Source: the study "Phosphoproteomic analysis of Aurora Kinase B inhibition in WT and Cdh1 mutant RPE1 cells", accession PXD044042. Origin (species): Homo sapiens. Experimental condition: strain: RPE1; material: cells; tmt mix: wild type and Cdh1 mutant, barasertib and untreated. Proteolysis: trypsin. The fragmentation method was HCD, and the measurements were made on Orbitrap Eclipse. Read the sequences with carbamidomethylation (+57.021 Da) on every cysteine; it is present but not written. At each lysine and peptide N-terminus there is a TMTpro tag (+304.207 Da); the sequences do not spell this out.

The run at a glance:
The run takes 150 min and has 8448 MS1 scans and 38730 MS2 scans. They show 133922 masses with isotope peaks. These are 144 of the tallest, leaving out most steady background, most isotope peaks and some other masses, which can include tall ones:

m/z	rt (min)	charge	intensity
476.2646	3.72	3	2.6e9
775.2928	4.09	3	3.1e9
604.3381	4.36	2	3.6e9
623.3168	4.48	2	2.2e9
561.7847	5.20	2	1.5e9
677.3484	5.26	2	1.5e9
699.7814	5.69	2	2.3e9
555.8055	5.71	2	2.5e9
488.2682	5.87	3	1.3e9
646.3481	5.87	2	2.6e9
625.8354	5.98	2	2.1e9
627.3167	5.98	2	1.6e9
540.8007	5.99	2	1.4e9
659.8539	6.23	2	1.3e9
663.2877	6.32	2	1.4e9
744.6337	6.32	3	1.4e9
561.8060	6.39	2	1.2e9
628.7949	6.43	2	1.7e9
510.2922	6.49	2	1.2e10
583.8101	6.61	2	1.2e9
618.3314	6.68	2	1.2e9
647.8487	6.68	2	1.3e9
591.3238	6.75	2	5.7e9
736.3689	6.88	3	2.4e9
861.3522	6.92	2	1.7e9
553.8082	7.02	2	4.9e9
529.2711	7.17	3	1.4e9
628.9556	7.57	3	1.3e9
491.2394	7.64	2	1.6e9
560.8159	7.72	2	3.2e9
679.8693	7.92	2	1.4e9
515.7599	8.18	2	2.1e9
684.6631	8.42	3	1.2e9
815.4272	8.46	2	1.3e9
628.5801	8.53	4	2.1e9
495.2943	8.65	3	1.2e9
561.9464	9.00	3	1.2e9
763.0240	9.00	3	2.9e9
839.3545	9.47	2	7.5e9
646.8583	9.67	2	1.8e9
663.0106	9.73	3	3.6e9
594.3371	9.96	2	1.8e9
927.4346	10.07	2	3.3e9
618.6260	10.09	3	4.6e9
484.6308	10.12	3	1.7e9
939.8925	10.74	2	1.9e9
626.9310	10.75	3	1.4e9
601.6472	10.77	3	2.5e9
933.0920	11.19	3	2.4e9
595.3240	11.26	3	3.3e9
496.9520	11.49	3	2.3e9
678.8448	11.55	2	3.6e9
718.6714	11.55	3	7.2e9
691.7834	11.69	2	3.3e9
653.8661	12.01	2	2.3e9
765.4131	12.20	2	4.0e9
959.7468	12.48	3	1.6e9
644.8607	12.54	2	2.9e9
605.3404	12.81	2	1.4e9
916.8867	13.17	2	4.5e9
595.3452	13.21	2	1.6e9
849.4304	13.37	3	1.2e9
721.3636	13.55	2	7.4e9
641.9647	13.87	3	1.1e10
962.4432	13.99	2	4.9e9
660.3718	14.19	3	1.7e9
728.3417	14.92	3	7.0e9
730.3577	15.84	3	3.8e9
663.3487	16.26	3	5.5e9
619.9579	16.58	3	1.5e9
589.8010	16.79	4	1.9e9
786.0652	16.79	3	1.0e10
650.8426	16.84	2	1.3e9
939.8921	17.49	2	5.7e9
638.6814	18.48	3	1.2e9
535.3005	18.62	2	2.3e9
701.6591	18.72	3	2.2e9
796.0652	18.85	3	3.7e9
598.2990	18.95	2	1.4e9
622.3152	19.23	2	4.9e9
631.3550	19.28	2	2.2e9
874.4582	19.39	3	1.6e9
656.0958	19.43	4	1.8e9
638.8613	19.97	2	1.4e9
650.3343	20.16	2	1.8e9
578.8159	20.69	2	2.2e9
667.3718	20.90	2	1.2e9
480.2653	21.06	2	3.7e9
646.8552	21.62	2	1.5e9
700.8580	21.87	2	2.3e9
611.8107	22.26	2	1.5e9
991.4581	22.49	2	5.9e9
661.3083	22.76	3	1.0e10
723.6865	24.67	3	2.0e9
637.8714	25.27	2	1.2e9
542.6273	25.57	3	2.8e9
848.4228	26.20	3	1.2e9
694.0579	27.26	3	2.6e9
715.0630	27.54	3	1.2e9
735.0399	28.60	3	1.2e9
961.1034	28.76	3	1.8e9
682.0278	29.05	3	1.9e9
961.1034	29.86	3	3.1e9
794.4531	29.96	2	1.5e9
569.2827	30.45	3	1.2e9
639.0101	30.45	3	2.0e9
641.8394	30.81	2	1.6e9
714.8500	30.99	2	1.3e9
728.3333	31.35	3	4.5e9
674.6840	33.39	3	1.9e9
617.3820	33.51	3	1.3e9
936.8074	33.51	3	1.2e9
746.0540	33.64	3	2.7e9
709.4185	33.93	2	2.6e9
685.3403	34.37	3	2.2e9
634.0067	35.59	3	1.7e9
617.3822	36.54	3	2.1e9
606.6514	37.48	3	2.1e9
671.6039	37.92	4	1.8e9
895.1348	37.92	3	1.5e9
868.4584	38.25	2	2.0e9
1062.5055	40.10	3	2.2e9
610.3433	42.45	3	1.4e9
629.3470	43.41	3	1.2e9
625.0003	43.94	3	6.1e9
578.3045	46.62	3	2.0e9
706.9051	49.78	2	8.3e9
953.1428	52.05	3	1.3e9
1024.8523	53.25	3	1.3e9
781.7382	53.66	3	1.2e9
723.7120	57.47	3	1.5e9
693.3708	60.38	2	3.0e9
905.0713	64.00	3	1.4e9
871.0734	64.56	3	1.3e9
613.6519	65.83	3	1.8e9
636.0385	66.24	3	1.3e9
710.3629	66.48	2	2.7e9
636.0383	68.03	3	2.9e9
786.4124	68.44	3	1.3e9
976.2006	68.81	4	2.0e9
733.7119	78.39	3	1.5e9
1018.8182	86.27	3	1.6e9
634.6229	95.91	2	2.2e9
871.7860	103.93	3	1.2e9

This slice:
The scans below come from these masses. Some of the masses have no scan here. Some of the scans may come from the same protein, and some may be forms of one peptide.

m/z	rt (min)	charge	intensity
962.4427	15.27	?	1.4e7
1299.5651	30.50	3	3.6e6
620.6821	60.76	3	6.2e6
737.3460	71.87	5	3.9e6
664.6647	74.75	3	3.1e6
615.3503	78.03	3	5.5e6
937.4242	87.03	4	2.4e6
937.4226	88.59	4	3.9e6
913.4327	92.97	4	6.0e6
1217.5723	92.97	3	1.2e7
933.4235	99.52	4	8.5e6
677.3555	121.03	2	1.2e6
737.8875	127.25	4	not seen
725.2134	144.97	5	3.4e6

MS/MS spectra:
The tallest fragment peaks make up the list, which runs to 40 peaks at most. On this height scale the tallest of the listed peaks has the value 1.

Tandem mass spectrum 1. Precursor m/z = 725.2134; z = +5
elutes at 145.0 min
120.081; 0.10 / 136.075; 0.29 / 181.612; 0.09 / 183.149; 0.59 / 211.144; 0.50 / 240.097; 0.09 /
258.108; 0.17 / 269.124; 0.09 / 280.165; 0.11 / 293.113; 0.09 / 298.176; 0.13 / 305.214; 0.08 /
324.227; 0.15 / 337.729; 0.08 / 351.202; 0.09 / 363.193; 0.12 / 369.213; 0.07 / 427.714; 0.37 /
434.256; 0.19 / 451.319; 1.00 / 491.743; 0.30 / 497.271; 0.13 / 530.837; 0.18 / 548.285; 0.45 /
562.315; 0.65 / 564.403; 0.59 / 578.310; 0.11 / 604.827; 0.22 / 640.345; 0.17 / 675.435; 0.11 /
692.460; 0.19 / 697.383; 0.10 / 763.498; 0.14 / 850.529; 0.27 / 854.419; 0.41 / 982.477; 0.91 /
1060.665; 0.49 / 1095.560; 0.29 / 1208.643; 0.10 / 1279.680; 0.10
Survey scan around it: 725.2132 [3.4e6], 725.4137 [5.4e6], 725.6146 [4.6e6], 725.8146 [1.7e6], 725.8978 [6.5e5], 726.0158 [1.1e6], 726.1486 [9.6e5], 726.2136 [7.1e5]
Best candidate: EQYEQILAFVQGTVAEGAPIIPISAQLK
ID confidence: good
Close rivals: none
From: Eukaryotic translation initiation factor 2 subunit 3B (EIF2S3B, Q2VIR3) (or a close relative)
Identified fragments: 120.081 [F immonium] | 136.075 [Y immonium] | 183.149 [internal PI-CO] | 211.144 [internal PI] | 240.097 [internal EQ-H2O] | 258.108 [internal EQ] | 280.165 [internal PIS-H2O] | 293.113 [internal YE] | 298.176 [internal PIS] | 305.214 [intact tag] | 324.227 [internal PII] | 369.213 [internal PISA] | 434.256 [b1+] | 451.319 [y1+] | 497.271 [internal PISAQ] | 530.837 [y7++] | 562.315 [b2+] | 564.403 [y2+] | 675.435 [y3-NH3+] | 692.460 [y3+] | 697.383 [a3+] | 763.498 [y4+] | 850.529 [y5+] | 854.419 [b4+] | 982.477 [b5+] | 1060.665 [y7+] | 1095.560 [b6+] | 1208.643 [b7+] | 1279.680 [b8+]

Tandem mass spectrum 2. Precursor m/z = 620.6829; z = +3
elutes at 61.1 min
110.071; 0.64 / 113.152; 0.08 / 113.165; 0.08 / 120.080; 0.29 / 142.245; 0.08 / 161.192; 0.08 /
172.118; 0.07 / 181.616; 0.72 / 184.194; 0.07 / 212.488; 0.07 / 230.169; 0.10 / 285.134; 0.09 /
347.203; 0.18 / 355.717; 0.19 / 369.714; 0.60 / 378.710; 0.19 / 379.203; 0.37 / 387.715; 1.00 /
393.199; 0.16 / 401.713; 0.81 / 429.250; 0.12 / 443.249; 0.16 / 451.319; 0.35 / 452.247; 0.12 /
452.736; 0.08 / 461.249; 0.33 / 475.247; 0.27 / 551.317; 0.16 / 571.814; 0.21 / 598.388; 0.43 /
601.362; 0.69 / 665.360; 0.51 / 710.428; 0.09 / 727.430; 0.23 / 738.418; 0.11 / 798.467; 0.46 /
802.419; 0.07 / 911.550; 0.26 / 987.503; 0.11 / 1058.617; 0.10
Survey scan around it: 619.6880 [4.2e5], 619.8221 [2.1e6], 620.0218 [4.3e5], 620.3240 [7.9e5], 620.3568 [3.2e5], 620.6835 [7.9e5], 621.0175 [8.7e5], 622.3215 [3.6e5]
Best candidate: M[+15.9949]VNHFIAEFK
ID confidence: firm
Close rivals: none
From: Heat shock cognate 71 kDa protein (HSPA8, P11142)
Identified fragments: 110.071 [H immonium] | 120.080 [F immonium] | 285.134 [internal HF] | 393.199 [b4-NH3++] | 401.713 [b4++] | 451.319 [y1+] | 452.247 [b1+] | 475.247 [b5++] | 551.317 [b2+] | 598.388 [y2+] | 601.362 [b3-CH4SO+] | 665.360 [b3+] | 727.430 [y3+] | 738.418 [b4-CH4SO+] | 798.467 [y4+] | 802.419 [b4+] | 911.550 [y5+] | 1058.617 [y6+]

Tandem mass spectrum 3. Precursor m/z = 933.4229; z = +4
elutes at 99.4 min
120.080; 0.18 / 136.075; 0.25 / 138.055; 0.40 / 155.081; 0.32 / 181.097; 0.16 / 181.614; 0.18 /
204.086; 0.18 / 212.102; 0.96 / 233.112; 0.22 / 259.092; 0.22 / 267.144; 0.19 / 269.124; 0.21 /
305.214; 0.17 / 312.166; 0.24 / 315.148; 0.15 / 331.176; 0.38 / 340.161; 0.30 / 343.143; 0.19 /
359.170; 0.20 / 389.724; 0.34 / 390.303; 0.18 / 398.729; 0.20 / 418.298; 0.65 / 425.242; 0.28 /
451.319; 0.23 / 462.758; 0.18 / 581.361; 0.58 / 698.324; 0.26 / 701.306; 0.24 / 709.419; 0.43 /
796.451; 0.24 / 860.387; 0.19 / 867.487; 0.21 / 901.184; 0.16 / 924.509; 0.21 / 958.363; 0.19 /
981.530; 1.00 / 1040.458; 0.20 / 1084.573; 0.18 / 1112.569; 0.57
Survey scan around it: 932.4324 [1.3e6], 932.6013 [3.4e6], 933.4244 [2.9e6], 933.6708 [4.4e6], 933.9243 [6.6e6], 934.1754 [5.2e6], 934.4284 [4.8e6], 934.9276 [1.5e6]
Best candidate: LYQSAGGMPGGMPGGFPGGGAPPSGGASS[+79.9663]GPTIEEVD
ID confidence: speculative
Close rivals: LYQSAGGMPGGMPGGFPGGGAPPSGGAS[+79.9663]SGPTIEEVD (speculative); LYQSAGGMPGGMPGGFPGGGAPPS[+79.9663]GGASSGPTIEEVD (speculative); LYQSAGGMPGGMPGGFPGGGAPPSGGASSGPT[+79.9663]IEEVD (speculative)
From: Heat shock cognate 71 kDa protein (HSPA8, P11142)
Identified fragments (first sequence): 120.080 [F immonium] | 136.075 [Y immonium] | 212.102 [internal PGG] | 233.112 [y2+] | 269.124 [internal PGGG] | 305.214 [intact tag] | 340.161 [internal PGGGA] | 343.143 [internal GGMP] | 359.170 [internal PGGF] | 390.303 [a1+] | 418.298 [b1+] | 581.361 [b2+] | 709.419 [b3+] | 796.451 [b4+] | 867.487 [b5+] | 924.509 [b6+] | 981.530 [b7+] | 1084.573 [a8+] | 1112.569 [b8+]

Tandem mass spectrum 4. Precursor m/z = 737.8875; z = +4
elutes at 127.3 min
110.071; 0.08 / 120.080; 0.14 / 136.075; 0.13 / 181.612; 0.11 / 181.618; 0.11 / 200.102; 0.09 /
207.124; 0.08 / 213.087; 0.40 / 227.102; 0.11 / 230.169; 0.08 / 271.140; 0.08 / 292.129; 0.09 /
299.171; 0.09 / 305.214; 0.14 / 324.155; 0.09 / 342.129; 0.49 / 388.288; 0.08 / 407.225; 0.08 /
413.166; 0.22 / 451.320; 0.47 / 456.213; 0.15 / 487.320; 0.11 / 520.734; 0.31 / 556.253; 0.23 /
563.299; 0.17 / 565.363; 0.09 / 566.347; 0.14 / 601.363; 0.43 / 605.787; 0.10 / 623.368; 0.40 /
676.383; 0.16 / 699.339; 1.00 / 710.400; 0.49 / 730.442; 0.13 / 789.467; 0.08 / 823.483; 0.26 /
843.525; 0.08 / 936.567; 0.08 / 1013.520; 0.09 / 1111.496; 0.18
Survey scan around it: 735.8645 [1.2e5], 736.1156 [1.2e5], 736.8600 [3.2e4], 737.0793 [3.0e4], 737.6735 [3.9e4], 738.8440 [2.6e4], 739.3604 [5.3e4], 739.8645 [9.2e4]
Best candidate: S[+79.9663]INPDEAVAYGAAVQAAILSGDK
ID confidence: good
Close rivals: none
From: Heat shock cognate 71 kDa protein (HSPA8, P11142)
Identified fragments: 136.075 [Y immonium] | 200.102 [internal QA] | 213.087 [internal PD] | 271.140 [internal QAA] | 292.129 [internal AYG] | 299.171 [internal AVQ] | 305.214 [intact tag] | 342.129 [internal PDE] | 413.166 [internal PDEA] | 451.320 [y1+] | 487.320 [b2-H3PO4+] | 563.299 [y20++++] | 566.347 [y2+] | 601.363 [b3-H3PO4+] | 623.368 [y3+] | 699.339 [b3+] | 710.400 [y4+] | 823.483 [y5+] | 936.567 [y6+] | 1013.520 [b7-H3PO4+] | 1111.496 [b7+]

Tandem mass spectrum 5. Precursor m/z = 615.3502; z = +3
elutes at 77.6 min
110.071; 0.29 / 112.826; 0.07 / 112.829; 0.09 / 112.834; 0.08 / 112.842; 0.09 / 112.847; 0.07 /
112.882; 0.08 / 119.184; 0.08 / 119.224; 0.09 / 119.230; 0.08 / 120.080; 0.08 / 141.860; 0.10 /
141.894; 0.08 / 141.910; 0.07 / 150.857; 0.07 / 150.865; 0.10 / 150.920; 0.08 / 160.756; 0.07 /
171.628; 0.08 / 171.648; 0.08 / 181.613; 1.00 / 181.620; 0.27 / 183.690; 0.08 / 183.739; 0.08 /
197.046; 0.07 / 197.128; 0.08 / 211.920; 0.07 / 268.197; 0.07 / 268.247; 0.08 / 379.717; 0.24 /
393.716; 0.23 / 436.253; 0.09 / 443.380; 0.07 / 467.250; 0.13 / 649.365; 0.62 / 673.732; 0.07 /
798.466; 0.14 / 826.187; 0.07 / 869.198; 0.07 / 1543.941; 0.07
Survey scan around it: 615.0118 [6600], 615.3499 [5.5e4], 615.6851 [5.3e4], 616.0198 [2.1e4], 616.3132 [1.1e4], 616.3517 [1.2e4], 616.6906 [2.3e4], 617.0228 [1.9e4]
Against scan 2, this peptide measures about 16.00 Da lighter. Shared peaks include scan 2's y4+. Shifted by that mass, divided by the ion's charge: scan 2's b1+ to 436.253, b3+ to 649.365, b4++ to 393.716, b5++ to 467.250.
Best candidate: MVNHFIAEFK
ID confidence: firm
Close rivals: none
From: Heat shock cognate 71 kDa protein (HSPA8, P11142)
Identified fragments: 110.071 [H immonium] | 120.080 [F immonium] | 393.716 [b4++] | 436.253 [b1+] | 467.250 [b5++] | 649.365 [b3+] | 798.466 [y4+]

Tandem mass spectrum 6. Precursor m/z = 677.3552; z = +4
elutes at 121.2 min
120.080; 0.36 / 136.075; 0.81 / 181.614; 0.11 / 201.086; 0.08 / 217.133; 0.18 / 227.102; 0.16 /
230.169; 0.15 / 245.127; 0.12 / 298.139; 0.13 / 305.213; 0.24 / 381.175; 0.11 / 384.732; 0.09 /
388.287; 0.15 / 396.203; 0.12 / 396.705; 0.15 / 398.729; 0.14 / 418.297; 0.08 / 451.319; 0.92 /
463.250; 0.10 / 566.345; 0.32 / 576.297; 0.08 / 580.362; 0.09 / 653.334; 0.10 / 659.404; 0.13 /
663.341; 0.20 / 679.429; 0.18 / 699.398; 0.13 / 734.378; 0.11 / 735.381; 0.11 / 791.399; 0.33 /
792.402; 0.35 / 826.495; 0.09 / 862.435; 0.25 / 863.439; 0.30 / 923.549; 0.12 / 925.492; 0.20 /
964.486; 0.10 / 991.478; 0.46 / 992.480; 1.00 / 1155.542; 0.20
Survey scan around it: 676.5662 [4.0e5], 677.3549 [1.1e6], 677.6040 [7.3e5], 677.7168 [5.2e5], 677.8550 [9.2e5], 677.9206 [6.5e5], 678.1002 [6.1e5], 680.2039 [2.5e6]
Best candidate: none found

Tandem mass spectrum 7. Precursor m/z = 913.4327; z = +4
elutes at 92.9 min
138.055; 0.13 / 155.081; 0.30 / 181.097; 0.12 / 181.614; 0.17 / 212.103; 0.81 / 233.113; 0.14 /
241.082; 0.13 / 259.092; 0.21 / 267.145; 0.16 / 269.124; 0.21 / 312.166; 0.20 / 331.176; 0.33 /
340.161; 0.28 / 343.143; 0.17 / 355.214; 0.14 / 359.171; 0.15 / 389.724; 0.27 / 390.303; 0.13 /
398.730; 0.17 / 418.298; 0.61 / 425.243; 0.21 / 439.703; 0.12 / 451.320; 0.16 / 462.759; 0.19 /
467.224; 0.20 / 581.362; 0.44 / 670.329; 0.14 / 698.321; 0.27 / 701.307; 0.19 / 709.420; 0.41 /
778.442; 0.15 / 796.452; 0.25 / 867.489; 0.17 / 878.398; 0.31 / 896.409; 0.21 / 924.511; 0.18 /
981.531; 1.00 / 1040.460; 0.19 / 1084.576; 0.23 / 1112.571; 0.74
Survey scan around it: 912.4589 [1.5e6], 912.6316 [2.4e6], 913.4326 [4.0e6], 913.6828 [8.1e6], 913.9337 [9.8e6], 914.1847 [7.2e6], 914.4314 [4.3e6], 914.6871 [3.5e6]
Best candidate: LYQSAGGMPGGMPGGFPGGGAPPSGGASSGPTIEEVD
ID confidence: good
Close rivals: none
From: Heat shock cognate 71 kDa protein (HSPA8, P11142)
Identified fragments: 212.103 [internal PGG] | 233.113 [y2+] | 269.124 [internal PGGG] | 340.161 [internal PGGGA] | 343.143 [internal GGMP] | 359.171 [internal PGGF] | 390.303 [a1+] | 418.298 [b1+] | 467.224 [internal PPSGGA] | 581.362 [b2+] | 709.420 [b3+] | 778.442 [b4-H2O+] | 796.452 [b4+] | 867.489 [b5+] | 924.511 [b6+] | 981.531 [b7+] | 1084.576 [a8+] | 1112.571 [b8+]

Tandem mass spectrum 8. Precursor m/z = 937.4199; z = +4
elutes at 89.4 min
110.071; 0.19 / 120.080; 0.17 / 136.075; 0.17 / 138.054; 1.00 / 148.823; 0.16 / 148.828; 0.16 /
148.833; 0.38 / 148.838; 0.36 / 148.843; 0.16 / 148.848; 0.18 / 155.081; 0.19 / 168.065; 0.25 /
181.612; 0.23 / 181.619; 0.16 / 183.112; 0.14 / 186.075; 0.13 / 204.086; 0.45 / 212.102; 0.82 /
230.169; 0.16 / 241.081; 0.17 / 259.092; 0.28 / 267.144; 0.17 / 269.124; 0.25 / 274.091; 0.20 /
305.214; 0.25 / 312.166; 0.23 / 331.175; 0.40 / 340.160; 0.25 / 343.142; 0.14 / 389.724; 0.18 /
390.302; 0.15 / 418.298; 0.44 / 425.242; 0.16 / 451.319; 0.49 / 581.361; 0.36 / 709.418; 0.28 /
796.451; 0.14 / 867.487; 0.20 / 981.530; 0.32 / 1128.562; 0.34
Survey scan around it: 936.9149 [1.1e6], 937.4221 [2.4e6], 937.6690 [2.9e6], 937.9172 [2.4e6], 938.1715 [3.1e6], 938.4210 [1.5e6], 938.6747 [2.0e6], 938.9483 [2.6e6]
Best candidate: LYQSAGGM[+15.9949]PGGMPGGFPGGGAPPSGGASS[+79.9663]GPTIEEVD
ID confidence: speculative
Close rivals: LYQSAGGM[+15.9949]PGGMPGGFPGGGAPPSGGAS[+79.9663]SGPTIEEVD (speculative); LYQSAGGM[+15.9949]PGGMPGGFPGGGAPPS[+79.9663]GGASSGPTIEEVD (speculative); LYQSAGGM[+15.9949]PGGMPGGFPGGGAPPSGGASSGPT[+79.9663]IEEVD (speculative)
From: Heat shock cognate 71 kDa protein (HSPA8, P11142), if the peptide is right
Identified fragments (first sequence): 120.080 [F immonium] | 136.075 [Y immonium] | 212.102 [internal PGG] | 269.124 [internal PGGG] | 305.214 [intact tag] | 340.160 [internal PGGGA] | 343.142 [internal PGGM] | 390.302 [a1+] | 418.298 [b1+] | 581.361 [b2+] | 709.418 [b3+] | 796.451 [b4+] | 867.487 [b5+] | 981.530 [b7+] | 1128.562 [b8+]

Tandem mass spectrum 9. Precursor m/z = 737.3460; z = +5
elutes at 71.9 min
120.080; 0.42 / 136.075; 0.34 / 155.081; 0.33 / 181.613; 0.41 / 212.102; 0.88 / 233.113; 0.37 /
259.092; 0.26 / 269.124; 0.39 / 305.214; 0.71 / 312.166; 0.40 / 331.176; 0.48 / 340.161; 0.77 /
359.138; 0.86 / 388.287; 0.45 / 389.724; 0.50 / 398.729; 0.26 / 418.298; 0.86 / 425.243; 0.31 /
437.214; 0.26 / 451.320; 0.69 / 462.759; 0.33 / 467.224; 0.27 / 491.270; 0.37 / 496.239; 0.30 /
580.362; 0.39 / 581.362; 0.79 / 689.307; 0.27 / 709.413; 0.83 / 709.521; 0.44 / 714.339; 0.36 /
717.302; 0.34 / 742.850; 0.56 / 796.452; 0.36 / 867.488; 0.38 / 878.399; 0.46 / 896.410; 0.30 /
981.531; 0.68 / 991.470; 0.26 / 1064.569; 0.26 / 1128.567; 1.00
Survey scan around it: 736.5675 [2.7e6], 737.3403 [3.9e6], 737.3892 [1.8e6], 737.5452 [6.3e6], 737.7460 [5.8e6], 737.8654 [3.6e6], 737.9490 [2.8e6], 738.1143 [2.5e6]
Against scan 7, the neutral mass is about 31.99 Da heavier. Recurring here: scan 7's b1+, b2+, b3+, b4+, b5+, b7+ and y2+.
Best candidate: LYQSAGGM[+15.9949]PGGM[+15.9949]PGGFPGGGAPPSGGASSGPTIEEVD
ID confidence: tentative
Close rivals: none
From: Heat shock cognate 71 kDa protein (HSPA8, P11142), if the peptide is right
Identified fragments: 120.080 [F immonium] | 136.075 [Y immonium] | 212.102 [internal PGG] | 233.113 [y2+] | 269.124 [internal PGGG] | 305.214 [intact tag] | 340.161 [internal PGGGA] | 359.138 [internal GGM[+15.9949]P] | 418.298 [b1+] | 437.214 [internal PGGGAP] | 467.224 [internal PPSGGA] | 581.362 [b2+] | 709.413 [b3+] | 796.452 [b4+] | 867.488 [b5+] | 981.531 [b7+] | 1064.569 [b8-CH4SO+] | 1128.567 [b8+]

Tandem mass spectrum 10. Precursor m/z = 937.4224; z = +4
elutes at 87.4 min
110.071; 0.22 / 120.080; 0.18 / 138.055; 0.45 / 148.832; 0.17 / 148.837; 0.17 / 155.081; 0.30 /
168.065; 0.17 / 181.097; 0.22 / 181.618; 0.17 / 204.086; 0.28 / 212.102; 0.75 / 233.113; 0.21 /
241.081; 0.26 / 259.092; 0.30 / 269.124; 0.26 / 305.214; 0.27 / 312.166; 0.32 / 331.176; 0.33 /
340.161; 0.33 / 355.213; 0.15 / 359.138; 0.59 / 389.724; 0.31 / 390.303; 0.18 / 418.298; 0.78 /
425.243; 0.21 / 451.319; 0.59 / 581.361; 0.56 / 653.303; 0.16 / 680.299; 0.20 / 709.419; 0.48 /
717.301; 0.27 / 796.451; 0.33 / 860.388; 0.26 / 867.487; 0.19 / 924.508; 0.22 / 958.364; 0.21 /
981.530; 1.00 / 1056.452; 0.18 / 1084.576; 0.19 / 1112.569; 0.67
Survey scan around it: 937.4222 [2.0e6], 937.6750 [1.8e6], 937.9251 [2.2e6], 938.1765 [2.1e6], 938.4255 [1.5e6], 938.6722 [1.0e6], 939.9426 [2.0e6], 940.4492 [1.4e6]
Best candidate: LYQSAGGMPGGM[+15.9949]PGGFPGGGAPPSGGASS[+79.9663]GPTIEEVD
ID confidence: speculative
Close rivals: LYQSAGGMPGGM[+15.9949]PGGFPGGGAPPSGGAS[+79.9663]SGPTIEEVD (speculative); LYQSAGGMPGGM[+15.9949]PGGFPGGGAPPS[+79.9663]GGASSGPTIEEVD (speculative); LYQSAGGMPGGM[+15.9949]PGGFPGGGAPPSGGASSGPT[+79.9663]IEEVD (speculative)
From: Heat shock cognate 71 kDa protein (HSPA8, P11142)
Identified fragments (first sequence): 120.080 [F immonium] | 212.102 [internal PGG] | 233.113 [y2+] | 269.124 [internal PGGG] | 305.214 [intact tag] | 340.161 [internal PGGGA] | 359.138 [internal PGGM[+15.9949]] | 390.303 [a1+] | 418.298 [b1+] | 581.361 [b2+] | 709.419 [b3+] | 796.451 [b4+] | 867.487 [b5+] | 924.508 [b6+] | 981.530 [b7+] | 1084.576 [a8+] | 1112.569 [b8+]

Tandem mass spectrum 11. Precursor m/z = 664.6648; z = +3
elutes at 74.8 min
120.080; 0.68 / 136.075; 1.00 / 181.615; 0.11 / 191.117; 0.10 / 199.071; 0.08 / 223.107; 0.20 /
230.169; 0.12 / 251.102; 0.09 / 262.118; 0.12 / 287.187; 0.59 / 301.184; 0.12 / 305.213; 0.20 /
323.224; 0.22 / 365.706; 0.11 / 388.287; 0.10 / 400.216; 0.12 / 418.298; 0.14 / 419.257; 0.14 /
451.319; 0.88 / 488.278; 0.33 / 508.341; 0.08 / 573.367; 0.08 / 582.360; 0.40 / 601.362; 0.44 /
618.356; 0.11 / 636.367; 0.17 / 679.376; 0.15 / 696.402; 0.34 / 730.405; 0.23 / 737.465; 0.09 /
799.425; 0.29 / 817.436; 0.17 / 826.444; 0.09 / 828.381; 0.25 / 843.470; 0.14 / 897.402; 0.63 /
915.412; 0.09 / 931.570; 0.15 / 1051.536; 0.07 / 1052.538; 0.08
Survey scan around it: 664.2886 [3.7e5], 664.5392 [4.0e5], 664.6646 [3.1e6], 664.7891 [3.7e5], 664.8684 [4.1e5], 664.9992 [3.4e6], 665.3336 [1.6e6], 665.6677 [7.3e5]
Best candidate: NS[+79.9663]LESYAFNMK
ID confidence: firm
Close rivals: none
From: Heat shock cognate 71 kDa protein (HSPA8, P11142)
Identified fragments: 120.080 [F immonium] | 136.075 [Y immonium] | 223.107 [internal SY-CO] | 251.102 [internal SY] | 262.118 [internal FN] | 305.213 [intact tag] | 419.257 [b1+] | 451.319 [y1+] | 488.278 [b2-H3PO4+] | 582.360 [y2+] | 601.362 [b3-H3PO4+] | 679.376 [y3-NH3+] | 696.402 [y3+] | 730.405 [b4-H3PO4+] | 817.436 [b5-H3PO4+] | 826.444 [y4-NH3+] | 828.381 [b4+] | 843.470 [y4+] | 897.402 [b5-H2O+] | 915.412 [b5+] | 1051.536 [b7-H3PO4+] | 1052.538 [b7-H3PO4+ isotope]

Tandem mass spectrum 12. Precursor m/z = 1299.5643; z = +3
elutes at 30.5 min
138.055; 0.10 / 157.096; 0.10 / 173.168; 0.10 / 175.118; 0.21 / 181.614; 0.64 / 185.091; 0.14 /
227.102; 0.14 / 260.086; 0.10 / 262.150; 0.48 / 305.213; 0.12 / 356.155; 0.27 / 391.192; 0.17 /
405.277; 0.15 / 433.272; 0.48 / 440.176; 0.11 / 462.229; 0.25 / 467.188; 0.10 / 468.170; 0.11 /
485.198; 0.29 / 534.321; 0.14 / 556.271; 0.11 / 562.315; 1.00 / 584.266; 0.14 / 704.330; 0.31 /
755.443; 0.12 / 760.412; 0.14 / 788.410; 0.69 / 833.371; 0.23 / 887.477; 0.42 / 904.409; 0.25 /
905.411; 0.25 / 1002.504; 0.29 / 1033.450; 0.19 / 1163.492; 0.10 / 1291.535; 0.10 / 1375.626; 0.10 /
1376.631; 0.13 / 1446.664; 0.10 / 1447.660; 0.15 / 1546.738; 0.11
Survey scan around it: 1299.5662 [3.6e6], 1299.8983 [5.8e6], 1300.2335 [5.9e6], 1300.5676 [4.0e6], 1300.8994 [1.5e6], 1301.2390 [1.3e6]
Best candidate: no peptide assigned

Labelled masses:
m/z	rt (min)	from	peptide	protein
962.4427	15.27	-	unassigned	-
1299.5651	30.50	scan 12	unassigned	-
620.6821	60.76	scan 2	M[+15.9949]VNHFIAEFK	HSPA8
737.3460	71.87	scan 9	LYQSAGGM[+15.9949]PGGM[+15.9949]PGGFPGGGAPPSGGASSGPTIEEVD (uncertain)	HSPA8, if the peptide is right
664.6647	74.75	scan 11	NS[+79.9663]LESYAFNMK	HSPA8
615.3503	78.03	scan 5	MVNHFIAEFK	HSPA8
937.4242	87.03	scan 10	LYQSAGGMPGGM[+15.9949]PGGFPGGGAPPSGGASS[+79.9663]GPTIEEVD (site uncertain)	HSPA8
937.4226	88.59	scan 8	LYQSAGGM[+15.9949]PGGMPGGFPGGGAPPSGGASS[+79.9663]GPTIEEVD (only a guess)	HSPA8, if the peptide is right
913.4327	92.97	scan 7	LYQSAGGMPGGMPGGFPGGGAPPSGGASSGPTIEEVD	HSPA8
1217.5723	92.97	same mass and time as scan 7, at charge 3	LYQSAGGMPGGMPGGFPGGGAPPSGGASSGPTIEEVD	HSPA8
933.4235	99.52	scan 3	LYQSAGGMPGGMPGGFPGGGAPPSGGASS[+79.9663]GPTIEEVD (site uncertain)	HSPA8
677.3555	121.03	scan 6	unassigned	-
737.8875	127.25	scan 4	S[+79.9663]INPDEAVAYGAAVQAAILSGDK	HSPA8
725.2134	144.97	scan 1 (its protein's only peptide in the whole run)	EQYEQILAFVQGTVAEGAPIIPISAQLK	EIF2S3B (or a close relative) (rests on one peptide)

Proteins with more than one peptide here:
- Scans 2, 3, 4, 5, 7, 10 and 11: 4 peptides of Heat shock cognate 71 kDa protein (HSPA8, P11142). These scans cover residues 237-246, 362-384, 540-550 and 610-646 of its 646 residues. Scans 8 and 9 may belong here too.